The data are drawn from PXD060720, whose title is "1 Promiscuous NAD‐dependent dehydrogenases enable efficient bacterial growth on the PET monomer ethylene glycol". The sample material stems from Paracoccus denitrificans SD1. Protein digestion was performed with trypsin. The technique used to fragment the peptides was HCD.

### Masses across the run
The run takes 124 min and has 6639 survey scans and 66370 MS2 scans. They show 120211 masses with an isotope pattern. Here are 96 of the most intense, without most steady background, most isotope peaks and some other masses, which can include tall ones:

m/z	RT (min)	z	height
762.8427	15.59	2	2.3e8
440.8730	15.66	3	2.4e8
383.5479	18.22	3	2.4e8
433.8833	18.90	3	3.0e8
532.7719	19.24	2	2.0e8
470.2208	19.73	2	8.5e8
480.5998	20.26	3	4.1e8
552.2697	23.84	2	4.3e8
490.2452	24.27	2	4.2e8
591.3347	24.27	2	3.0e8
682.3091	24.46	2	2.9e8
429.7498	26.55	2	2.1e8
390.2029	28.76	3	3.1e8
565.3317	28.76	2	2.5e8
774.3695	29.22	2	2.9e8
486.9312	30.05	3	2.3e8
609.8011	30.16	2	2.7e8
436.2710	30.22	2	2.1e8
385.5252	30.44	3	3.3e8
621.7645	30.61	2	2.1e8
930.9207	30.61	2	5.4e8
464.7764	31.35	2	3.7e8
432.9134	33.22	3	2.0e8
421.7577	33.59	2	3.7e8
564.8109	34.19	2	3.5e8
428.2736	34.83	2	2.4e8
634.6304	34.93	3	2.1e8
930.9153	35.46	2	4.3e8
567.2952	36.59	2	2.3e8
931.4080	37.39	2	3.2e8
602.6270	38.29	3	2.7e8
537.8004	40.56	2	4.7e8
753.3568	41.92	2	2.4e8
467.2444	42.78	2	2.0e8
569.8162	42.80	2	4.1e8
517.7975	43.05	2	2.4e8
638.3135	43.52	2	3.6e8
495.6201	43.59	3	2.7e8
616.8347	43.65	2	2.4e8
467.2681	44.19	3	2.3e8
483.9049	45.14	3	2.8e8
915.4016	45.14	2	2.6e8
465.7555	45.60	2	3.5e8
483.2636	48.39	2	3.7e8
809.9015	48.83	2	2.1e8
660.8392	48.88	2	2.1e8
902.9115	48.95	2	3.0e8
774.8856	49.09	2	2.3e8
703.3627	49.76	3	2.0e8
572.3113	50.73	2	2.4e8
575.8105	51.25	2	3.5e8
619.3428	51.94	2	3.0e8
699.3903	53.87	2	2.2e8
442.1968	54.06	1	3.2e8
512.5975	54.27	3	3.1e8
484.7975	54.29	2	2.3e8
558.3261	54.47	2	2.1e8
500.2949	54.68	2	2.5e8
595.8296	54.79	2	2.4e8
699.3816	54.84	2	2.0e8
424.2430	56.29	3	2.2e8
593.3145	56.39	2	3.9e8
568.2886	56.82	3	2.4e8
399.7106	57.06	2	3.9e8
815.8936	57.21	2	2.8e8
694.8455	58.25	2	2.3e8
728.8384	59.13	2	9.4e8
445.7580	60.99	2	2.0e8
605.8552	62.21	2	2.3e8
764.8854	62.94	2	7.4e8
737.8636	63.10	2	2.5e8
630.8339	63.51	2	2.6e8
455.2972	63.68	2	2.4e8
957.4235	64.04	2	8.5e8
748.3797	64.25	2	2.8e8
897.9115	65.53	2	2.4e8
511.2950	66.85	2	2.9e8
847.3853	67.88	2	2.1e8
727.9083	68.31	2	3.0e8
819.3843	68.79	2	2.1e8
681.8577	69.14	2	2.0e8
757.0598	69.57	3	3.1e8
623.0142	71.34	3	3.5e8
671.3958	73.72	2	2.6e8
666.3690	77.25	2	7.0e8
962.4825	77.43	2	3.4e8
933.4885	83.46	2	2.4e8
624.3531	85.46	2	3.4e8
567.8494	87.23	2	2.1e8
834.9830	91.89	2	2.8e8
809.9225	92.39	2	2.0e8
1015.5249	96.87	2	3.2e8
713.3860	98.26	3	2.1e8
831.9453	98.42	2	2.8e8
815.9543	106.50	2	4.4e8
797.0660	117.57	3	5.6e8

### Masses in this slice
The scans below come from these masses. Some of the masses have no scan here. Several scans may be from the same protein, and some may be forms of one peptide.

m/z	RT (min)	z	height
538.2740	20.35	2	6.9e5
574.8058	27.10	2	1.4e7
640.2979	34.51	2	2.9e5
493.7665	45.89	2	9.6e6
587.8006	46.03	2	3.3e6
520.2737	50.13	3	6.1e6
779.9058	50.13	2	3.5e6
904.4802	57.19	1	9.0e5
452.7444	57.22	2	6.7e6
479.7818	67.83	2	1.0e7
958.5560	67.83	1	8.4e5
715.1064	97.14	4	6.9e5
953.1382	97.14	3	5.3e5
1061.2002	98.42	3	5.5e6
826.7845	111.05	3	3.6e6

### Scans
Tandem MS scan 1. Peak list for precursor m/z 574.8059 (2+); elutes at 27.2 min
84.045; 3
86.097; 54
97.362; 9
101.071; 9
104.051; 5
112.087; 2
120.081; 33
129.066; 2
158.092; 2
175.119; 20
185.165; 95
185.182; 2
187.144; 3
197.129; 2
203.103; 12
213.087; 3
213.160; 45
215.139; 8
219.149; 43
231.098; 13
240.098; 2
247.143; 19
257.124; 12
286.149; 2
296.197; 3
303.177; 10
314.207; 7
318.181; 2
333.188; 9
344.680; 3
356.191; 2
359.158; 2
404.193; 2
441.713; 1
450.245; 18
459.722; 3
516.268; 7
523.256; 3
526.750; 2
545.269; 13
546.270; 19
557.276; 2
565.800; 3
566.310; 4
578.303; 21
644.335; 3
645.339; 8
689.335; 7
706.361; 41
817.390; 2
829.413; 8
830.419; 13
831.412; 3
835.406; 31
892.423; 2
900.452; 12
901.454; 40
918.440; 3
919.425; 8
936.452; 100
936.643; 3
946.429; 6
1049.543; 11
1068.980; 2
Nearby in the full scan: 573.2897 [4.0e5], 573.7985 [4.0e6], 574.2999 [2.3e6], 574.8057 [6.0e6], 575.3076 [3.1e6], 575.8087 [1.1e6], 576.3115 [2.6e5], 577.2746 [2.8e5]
Proposed peptides: {"VLTEQQFQR": 0.99}
From: Nif-specific regulatory protein (Pden_4127, A1B9J7)
Assignments: 84.045: imm(E-H2O), 86.097: imm(L/I), 101.071: imm(Q), 112.087: imm(R-NH3), 120.081: imm(F), 158.092: y1-NH3, 175.119: y1, 185.165: a2, 187.144: internal LT-CO, 197.129: internal LT-H2O, 203.103: internal TE-CO, 213.087: internal TE-H2O, 213.160: b2, 215.139: internal LT, 231.098: internal TE, 257.124: internal QQ, 286.149: y2-NH3, 296.197: b3-H2O, 303.177: y2, 314.207: b3, 359.158: internal TEQ, 404.193: internal QQF, 450.245: y3, 459.722: y7-H2O^2+, 516.268: y8-H2O^2+, 565.800: p-H2O^2+, 578.303: y4, 689.335: y5-NH3, 706.361: y5, 817.390: y6-H2O, 829.413: b7-NH3, 835.406: y6, 918.440: y7-H2O, 919.425: y7-NH3, 936.452: y7, 1049.543: y8

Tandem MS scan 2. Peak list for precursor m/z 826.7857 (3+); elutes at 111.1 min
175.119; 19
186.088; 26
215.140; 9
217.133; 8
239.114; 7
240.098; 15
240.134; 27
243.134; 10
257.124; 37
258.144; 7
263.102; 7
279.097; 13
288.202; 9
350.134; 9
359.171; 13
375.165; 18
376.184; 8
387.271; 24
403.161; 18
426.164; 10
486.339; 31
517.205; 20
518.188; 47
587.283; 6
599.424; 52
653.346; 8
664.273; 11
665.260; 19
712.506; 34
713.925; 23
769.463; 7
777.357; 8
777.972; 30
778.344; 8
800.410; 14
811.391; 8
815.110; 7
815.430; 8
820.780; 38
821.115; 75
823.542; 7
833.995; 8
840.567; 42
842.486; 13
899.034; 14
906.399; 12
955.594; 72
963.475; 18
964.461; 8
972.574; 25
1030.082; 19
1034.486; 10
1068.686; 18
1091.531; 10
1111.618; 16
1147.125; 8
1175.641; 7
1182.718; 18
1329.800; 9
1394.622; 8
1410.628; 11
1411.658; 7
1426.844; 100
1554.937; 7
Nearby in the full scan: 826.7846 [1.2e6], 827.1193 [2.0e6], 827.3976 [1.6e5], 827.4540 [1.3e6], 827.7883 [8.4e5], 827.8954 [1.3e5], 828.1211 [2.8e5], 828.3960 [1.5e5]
Proposed peptides: {"QGAYDFIEKPFNIDQLLVVIR": 0.99}
From: Nif-specific regulatory protein (Pden_4127, A1B9J7)
Assignments: 175.119: y1, 186.088: b2, 215.140: internal IE-CO, 239.114: b3-H2O, 240.098: b3-NH3, 240.134: internal EK-H2O, 243.134: internal IE, 257.124: b3, 258.144: internal EK, 263.102: internal DF, 279.097: internal YD, 288.202: y2, 350.134: internal AYD, 359.171: internal PFN, 376.184: internal DFI, 387.271: y3, 403.161: b4-NH3, 426.164: internal YDF, 486.339: y4, 517.205: b5-H2O, 518.188: b5-NH3, 587.283: internal PFNID, 599.424: y5, 664.273: b6-H2O, 665.260: b6-NH3, 712.506: y6, 713.925: y12^2+, 769.463: y13-NH3^2+, 777.357: b7-H2O, 777.972: y13^2+, 778.344: b7-NH3, 820.780: p-H2O^3+, 821.115: p-NH3^3+, 823.542: y7-NH3, 840.567: y7, 842.486: y14^2+, 899.034: y15^2+, 906.399: b8-H2O, 955.594: y8, 972.574: y16^2+, 1030.082: y17^2+, 1034.486: b9-H2O, 1068.686: y9, 1111.618: y18^2+, 1147.125: y19^2+, 1175.641: y20^2+, 1182.718: y10, 1329.800: y11, 1426.844: y12, 1554.937: y13

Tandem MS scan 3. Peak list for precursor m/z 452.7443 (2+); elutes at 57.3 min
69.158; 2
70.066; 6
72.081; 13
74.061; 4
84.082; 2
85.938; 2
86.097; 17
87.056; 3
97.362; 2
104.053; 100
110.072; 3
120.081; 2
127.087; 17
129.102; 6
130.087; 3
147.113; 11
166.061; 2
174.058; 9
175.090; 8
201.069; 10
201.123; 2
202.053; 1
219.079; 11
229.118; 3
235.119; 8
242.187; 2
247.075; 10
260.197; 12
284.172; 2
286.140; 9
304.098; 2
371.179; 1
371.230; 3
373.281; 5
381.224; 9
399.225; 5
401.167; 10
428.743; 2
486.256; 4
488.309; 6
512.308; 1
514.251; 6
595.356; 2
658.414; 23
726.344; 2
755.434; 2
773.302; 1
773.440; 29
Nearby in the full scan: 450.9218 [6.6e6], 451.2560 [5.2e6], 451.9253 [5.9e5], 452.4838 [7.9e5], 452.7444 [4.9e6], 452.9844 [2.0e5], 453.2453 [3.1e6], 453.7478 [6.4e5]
Proposed peptides: {"MDGIDILK": 0.99}
From: Nif-specific regulatory protein (Pden_4127, A1B9J7)
Assignments: 84.082: imm(K-NH3), 86.097: imm(L/I), 104.053: imm(M), 129.102: y1-H2O, 130.087: y1-NH3, 147.113: y1, 201.123: internal ID-CO, 219.079: a2, 229.118: internal ID, 242.187: y2-H2O, 247.075: b2, 260.197: y2, 286.140: internal DGI, 304.098: b3, 373.281: y3, 399.225: internal GIDI, 401.167: internal DGID, 488.309: y4, 658.414: y6, 755.434: y7-H2O, 773.440: y7

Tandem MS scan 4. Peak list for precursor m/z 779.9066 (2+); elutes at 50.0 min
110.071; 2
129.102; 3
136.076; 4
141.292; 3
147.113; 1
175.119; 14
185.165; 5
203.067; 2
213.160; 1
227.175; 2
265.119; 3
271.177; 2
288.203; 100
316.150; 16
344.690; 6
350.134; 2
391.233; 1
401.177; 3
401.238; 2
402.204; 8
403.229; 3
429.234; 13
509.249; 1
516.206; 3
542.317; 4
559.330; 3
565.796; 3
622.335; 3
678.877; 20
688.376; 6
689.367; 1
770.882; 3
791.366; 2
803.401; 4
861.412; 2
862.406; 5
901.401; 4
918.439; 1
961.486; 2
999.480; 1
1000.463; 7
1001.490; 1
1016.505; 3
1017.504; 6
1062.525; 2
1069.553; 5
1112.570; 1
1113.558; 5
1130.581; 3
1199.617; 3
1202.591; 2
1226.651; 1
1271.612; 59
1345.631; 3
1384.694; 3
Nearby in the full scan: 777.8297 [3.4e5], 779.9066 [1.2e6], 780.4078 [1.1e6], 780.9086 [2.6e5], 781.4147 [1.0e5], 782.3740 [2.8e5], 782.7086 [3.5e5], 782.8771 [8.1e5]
Proposed peptides: {"SDILIVDDERDIR": 0.99}
From: Nif-specific regulatory protein (Pden_4127, A1B9J7)
Assignments: 175.119: y1, 185.165: internal IV-CO, 203.067: b2, 213.160: internal IV, 227.175: internal IL, 271.177: y2-NH3, 288.203: y2, 316.150: b3, 401.177: internal DER, 401.238: a4, 402.204: y6^2+, 403.229: y3, 429.234: b4, 509.249: y8^2+, 516.206: internal DDER, 542.317: b5, 559.330: y4, 565.796: y9^2+, 622.335: y10^2+, 678.877: y11^2+, 688.376: y5, 803.401: y6, 901.401: y7-NH3, 999.480: y8-H2O, 1000.463: y8-NH3, 1017.504: y8, 1112.570: y9-H2O, 1113.558: y9-NH3, 1130.581: y9, 1271.612: b11, 1384.694: b12

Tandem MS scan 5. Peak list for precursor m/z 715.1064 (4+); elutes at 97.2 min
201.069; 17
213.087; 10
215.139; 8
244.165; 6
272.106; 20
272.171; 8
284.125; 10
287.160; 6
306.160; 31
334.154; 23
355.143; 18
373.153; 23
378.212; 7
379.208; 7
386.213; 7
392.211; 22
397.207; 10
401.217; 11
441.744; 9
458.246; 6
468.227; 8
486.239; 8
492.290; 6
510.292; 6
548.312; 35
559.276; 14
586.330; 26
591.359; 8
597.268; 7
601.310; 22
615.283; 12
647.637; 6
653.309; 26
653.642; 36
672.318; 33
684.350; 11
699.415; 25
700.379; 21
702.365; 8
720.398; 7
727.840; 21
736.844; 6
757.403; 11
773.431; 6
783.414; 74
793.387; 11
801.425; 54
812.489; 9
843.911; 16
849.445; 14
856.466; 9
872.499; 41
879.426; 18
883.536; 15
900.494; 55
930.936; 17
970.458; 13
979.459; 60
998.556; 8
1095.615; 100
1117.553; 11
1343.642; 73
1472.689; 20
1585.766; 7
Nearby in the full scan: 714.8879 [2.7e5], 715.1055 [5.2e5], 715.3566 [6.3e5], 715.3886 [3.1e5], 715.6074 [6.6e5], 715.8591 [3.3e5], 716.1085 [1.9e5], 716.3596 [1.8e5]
Proposed peptides: {"AREPFVTVPCATIEPEHMEEVLFGR": 0.90}
From: Nif-specific regulatory protein (Pden_4127, A1B9J7)
Assignments: 201.069: internal PC, 215.139: internal TI, 272.106: internal PCA, 373.153: internal PCAT, 379.208: y3, 392.211: b7-H2O^2+, 401.217: b7^2+, 441.744: b8-H2O^2+, 486.239: internal PCATI, 492.290: y4, 559.276: y9^2+, 591.359: y5, 601.310: b5, 615.283: y10-NH3^2+, 653.309: y17^3+, 653.642: y17^3+ iso1, 672.318: y11^2+, 700.379: b6, 720.398: y6, 727.840: y12-H2O^2+, 736.844: y12^2+, 773.431: a7, 783.414: b7-H2O, 793.387: y13^2+, 801.425: b7, 843.911: y14^2+, 849.445: y7, 872.499: a8, 879.426: y15^2+, 900.494: b8, 930.936: y16^2+, 970.458: y17-H2O^2+, 979.459: y17^2+, 1117.553: y9, 1343.642: y11, 1472.689: y12, 1585.766: y13
Further peaks fit a co-eluting peptide: FWPDALLSLNPR (2+, m/z 714.88): 272.171: y2, 334.154: b2, 386.213: y3, 586.330: y5, 699.415: y6, 883.536: y8, 998.556: y9, 1095.615: y10

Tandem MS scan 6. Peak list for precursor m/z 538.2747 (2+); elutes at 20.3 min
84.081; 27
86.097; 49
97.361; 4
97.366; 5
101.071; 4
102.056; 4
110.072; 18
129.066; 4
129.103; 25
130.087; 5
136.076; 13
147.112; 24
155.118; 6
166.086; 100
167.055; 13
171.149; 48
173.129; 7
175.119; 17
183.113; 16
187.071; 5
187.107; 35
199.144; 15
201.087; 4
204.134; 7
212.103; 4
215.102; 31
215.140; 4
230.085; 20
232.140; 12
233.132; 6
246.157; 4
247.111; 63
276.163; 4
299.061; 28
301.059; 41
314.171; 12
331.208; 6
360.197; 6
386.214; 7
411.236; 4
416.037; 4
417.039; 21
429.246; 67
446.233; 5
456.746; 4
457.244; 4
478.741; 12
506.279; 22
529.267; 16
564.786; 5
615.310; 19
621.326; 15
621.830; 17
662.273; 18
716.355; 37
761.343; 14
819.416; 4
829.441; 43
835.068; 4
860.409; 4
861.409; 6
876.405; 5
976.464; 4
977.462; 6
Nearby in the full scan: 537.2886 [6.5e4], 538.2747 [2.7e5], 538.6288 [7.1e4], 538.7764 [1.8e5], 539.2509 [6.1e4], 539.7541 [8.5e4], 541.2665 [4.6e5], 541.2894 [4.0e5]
Proposed peptides: {"VM(+15.99)LTGEPGAGK": 0.99}
From: Nif-specific regulatory protein (Pden_4127, A1B9J7)
Assignments: 84.081: imm(K-NH3), 86.097: imm(L/I), 102.056: imm(E), 129.103: y1-H2O, 130.087: y1-NH3, 147.112: y1, 183.113: b2-CH4SO, 187.107: y2-NH3, 204.134: y2, 247.111: b2, 360.197: b3, 429.246: y5, 506.279: p-CH4SO^2+, 529.267: p-H2O^2+, 615.310: y7, 716.355: y8, 829.441: y9

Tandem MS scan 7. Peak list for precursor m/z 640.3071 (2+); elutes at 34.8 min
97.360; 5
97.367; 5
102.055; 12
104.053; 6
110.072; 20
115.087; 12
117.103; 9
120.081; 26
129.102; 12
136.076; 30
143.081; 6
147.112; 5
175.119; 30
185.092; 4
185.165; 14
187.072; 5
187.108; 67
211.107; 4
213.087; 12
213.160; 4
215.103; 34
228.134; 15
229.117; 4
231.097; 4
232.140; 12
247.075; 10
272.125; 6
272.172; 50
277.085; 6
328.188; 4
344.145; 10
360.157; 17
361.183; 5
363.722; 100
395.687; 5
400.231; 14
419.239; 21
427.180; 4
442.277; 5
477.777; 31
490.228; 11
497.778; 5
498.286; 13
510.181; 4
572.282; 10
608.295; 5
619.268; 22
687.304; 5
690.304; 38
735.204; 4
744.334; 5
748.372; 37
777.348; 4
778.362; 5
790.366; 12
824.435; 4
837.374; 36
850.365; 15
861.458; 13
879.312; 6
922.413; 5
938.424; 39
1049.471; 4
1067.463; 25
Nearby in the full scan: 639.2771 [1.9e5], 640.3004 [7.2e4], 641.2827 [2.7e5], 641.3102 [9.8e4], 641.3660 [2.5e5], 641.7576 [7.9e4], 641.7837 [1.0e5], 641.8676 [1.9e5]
Proposed peptides: {"AAEM(+15.99)LGNSAPFR": 0.99}
From: Nif-specific regulatory protein (Pden_4127, A1B9J7)
Assignments: 102.055: imm(E), 104.053: imm(M), 115.087: a2, 120.081: imm(F), 143.081: b2, 175.119: y1, 272.125: b3, 419.239: y3, 748.372: y7, 861.458: y8
Further peaks fit a co-eluting peptide: DVETFAEEEGR (2+, m/z 641.28): 215.103: b2, 232.140: y2, 344.145: b3, 361.183: y3, 490.228: y4, 619.268: y5, 690.304: y6, 837.374: y7, 938.424: y8, 1067.463: y9

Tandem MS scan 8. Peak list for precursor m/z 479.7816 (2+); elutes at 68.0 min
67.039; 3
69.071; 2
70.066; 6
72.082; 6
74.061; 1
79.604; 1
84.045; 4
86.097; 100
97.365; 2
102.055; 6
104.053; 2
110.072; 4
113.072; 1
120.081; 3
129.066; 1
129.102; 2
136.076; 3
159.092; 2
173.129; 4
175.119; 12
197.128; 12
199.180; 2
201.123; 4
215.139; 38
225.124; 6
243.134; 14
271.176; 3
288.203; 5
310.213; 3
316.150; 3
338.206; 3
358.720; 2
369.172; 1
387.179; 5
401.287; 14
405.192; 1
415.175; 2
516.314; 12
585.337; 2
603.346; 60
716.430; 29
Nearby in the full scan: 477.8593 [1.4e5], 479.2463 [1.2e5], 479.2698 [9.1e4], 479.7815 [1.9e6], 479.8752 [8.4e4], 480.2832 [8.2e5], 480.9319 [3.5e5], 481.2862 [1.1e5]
Proposed peptides: {"ELISDILR": 0.99}
From: Nif-specific regulatory protein (Pden_4127, A1B9J7)
Assignments: 84.045: imm(E-H2O), 86.097: imm(L/I), 102.055: a1, 173.129: internal IS-CO, 175.119: y1, 201.123: internal IS, 215.139: a2, 225.124: b2-H2O, 243.134: b2, 271.176: y2-NH3, 288.203: y2, 316.150: internal ISD, 338.206: b3-H2O, 358.720: y6^2+, 401.287: y3, 516.314: y4, 585.337: y5-H2O, 603.346: y5, 716.430: y6

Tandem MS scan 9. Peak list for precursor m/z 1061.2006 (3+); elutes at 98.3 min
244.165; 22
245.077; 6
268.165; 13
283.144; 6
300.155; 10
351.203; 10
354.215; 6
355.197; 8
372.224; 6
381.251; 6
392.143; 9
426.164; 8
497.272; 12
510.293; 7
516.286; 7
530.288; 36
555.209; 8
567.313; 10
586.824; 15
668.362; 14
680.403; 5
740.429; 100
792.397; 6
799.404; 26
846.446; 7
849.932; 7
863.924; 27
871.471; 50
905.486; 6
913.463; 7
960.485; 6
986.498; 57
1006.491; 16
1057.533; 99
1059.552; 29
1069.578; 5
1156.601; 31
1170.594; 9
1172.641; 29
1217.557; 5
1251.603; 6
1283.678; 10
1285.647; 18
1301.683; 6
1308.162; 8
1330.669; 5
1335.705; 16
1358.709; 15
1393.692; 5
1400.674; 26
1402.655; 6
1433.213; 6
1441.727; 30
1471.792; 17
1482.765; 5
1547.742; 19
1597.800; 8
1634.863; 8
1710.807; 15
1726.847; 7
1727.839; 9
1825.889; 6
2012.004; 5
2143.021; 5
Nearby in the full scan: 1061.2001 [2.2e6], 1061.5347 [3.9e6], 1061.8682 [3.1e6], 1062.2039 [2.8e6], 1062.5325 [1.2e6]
Proposed peptides: {"GIEPGLLEQAHGGVIYFDEVADMPLGTQPK": 0.98}
From: Nif-specific regulatory protein (Pden_4127, A1B9J7)
Assignments: 244.165: y2, 245.077: internal DE, 268.165: internal PGL, 300.155: b3, 354.215: y3-H2O, 355.197: y3-NH3, 372.224: y3, 381.251: internal PGLL, 392.143: internal FDE, 426.164: internal YFD, 497.272: internal PLGTQ, 510.293: internal PGLLE, 530.288: y5, 555.209: internal YFDE, 567.313: b6, 680.403: b7, 740.429: y7, 871.471: y8, 986.498: y9, 1057.533: y10, 1156.601: y11, 1251.603: y23^2+, 1285.647: y12, 1358.709: b14, 1400.674: y13, 1433.213: y27-NH3^2+, 1441.727: y27^2+, 1471.792: b15, 1547.742: y14, 1634.863: b16, 1710.807: y15

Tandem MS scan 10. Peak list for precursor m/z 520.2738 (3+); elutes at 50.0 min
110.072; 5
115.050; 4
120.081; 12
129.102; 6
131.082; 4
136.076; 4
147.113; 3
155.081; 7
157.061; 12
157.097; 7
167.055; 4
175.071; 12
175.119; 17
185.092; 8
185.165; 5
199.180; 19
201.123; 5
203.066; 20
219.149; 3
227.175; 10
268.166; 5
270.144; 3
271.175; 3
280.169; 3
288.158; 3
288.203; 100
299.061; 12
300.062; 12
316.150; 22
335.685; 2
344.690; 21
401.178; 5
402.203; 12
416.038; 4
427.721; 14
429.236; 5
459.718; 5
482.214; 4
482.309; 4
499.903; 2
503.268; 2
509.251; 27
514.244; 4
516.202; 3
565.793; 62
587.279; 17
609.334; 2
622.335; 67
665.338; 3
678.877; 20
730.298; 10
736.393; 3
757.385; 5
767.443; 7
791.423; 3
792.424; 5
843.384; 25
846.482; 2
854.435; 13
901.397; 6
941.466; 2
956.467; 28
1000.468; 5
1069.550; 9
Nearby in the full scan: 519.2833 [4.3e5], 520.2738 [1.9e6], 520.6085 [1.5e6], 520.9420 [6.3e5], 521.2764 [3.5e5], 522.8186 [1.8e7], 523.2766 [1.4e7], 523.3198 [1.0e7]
Same neutral mass as scan 4, at another charge and at about the same time. The peaks in common include that scan's b4, y1, y2, y6^2+, y8^2+, y9^2+, y10^2+ and y11^2+.
Proposed peptides: {"SDILIVDDERDIR": 0.99}
From: Nif-specific regulatory protein (Pden_4127, A1B9J7)
Assignments: 175.071: a2, 175.119: y1, 199.180: internal IL-CO, 203.066: b2, 227.175: internal IL, 271.175: y2-NH3, 280.169: y4^2+, 288.158: a3, 288.203: y2, 316.150: b3, 335.685: y5-H2O^2+, 344.690: y5^2+, 401.178: internal DER, 402.203: y6^2+, 429.236: b4, 459.718: y7^2+, 509.251: y8^2+, 516.202: internal DDER, 565.793: y9^2+, 622.335: y10^2+, 678.877: y11^2+, 736.393: y12^2+, 901.397: y7-NH3

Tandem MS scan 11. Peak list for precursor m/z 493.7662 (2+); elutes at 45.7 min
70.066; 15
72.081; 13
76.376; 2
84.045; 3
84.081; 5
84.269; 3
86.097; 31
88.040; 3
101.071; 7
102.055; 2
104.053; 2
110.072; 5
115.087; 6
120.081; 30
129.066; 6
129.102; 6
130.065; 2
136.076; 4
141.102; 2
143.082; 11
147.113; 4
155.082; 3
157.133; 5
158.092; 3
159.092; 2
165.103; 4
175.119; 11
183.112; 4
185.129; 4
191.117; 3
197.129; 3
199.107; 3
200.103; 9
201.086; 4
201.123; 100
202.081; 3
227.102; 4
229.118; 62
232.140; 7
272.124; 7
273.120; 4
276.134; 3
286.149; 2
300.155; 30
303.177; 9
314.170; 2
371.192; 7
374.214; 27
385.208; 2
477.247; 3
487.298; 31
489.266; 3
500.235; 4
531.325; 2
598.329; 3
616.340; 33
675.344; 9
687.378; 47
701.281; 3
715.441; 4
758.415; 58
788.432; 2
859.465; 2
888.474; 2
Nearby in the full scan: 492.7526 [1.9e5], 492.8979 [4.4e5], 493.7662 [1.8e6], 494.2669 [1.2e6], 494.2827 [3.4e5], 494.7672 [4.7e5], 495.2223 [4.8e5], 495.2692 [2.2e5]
Proposed peptides: {"DLAAEIAAGR": 0.99}
From: Nif-specific regulatory protein (Pden_4127, A1B9J7)
Assignments: 84.045: imm(E-H2O), 86.097: imm(L/I), 88.040: a1, 101.071: internal AG-CO, 102.055: imm(E), 115.087: internal AA-CO, 129.066: internal AG, 143.082: internal AA, 157.133: internal LA-CO, 158.092: y1-NH3, 175.119: y1, 185.129: internal LA, 200.103: internal AAG, 201.086: internal AE, 201.123: a2, 229.118: b2, 232.140: y2, 272.124: internal AAE, 286.149: y3-NH3, 300.155: b3, 303.177: y3, 314.170: internal AEI, 371.192: b4, 374.214: y4, 385.208: internal LAAE, 487.298: y5, 500.235: b5, 598.329: y6-H2O, 616.340: y6, 687.378: y7, 758.415: y8

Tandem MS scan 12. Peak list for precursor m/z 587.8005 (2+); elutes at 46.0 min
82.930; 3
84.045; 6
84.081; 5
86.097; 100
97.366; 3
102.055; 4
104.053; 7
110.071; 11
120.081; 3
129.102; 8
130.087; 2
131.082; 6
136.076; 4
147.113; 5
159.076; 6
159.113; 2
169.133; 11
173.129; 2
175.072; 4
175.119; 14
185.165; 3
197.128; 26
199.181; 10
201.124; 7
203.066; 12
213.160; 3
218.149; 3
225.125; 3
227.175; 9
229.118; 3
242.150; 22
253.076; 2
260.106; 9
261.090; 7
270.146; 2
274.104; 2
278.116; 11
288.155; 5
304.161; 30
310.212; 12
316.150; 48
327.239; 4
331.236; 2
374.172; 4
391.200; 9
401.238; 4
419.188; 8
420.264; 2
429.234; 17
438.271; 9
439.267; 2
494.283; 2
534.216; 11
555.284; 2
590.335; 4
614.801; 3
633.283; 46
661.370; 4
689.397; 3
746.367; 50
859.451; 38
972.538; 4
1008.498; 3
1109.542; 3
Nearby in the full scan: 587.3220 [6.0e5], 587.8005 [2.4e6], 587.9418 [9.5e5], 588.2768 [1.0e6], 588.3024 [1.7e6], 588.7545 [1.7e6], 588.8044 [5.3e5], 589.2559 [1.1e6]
Relative to scan 4, the neutral mass is about 384.21 Da lighter. Recurring here: scan 4's b2, b3, b4 and y1. Moved by the same mass: scan 4's y5 to 304.161 (y2 here), y6 to 419.188 (y3 here), y8 to 633.283 (y5 here), y9 to 746.367 (y6 here).
Proposed peptides: {"SDILIVDDER": 0.99}
From: Nif-specific regulatory protein (Pden_4127, A1B9J7)
Assignments: 84.045: imm(E-H2O), 86.097: imm(L/I), 102.055: imm(E), 175.072: a2, 175.119: y1, 185.165: internal IV-CO, 199.181: internal IL-CO, 201.124: internal DI-CO, 203.066: b2, 213.160: internal IV, 227.175: internal IL, 229.118: internal DI, 288.155: a3, 304.161: y2, 316.150: b3, 401.238: a4, 419.188: y3, 429.234: b4, 534.216: y4, 633.283: y5, 746.367: y6, 859.451: y7, 972.538: y8
Further peaks fit a co-eluting peptide: TGDEIHTSMEAGAMLAK (3+, m/z 587.94): 147.113: y1, 159.076: b2, 218.149: y2, 274.104: b3, 331.236: y3, 590.335: y6, 661.370: y7

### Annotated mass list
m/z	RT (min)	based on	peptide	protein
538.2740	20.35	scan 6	VM(+15.99)LTGEPGAGK	Nif-specific regulatory protein (A1B9J7)
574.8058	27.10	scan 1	VLTEQQFQR	Nif-specific regulatory protein (A1B9J7)
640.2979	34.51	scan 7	AAEM(+15.99)LGNSAPFR	Nif-specific regulatory protein (A1B9J7)
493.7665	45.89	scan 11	DLAAEIAAGR	Nif-specific regulatory protein (A1B9J7)
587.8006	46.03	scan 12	SDILIVDDER	Nif-specific regulatory protein (A1B9J7)
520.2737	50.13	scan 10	SDILIVDDERDIR	Nif-specific regulatory protein (A1B9J7)
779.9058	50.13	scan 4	SDILIVDDERDIR	Nif-specific regulatory protein (A1B9J7)
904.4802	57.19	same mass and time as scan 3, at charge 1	MDGIDILK	Nif-specific regulatory protein (A1B9J7)
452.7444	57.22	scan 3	MDGIDILK	Nif-specific regulatory protein (A1B9J7)
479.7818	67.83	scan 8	ELISDILR	Nif-specific regulatory protein (A1B9J7)
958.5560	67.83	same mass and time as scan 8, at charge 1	ELISDILR	Nif-specific regulatory protein (A1B9J7)
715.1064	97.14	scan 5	AREPFVTVPCATIEPEHMEEVLFGR	Nif-specific regulatory protein (A1B9J7)
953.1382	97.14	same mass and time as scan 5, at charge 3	AREPFVTVPCATIEPEHMEEVLFGR	Nif-specific regulatory protein (A1B9J7)
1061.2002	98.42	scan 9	GIEPGLLEQAHGGVIYFDEVADMPLGTQPK	Nif-specific regulatory protein (A1B9J7)
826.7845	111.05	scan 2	QGAYDFIEKPFNIDQLLVVIR	Nif-specific regulatory protein (A1B9J7)

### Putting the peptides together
- Scans 1, 2, 3, 4, 5, 6, 7, 8, 9, 10, 11 and 12: 11 peptides of Nif-specific regulatory protein (Pden_4127, A1B9J7). These scans cover residues 2-22, 60-67, 96-116, 138-149, 165-175, 189-213, 219-248, 252-260 and 280-289 of its 462 residues.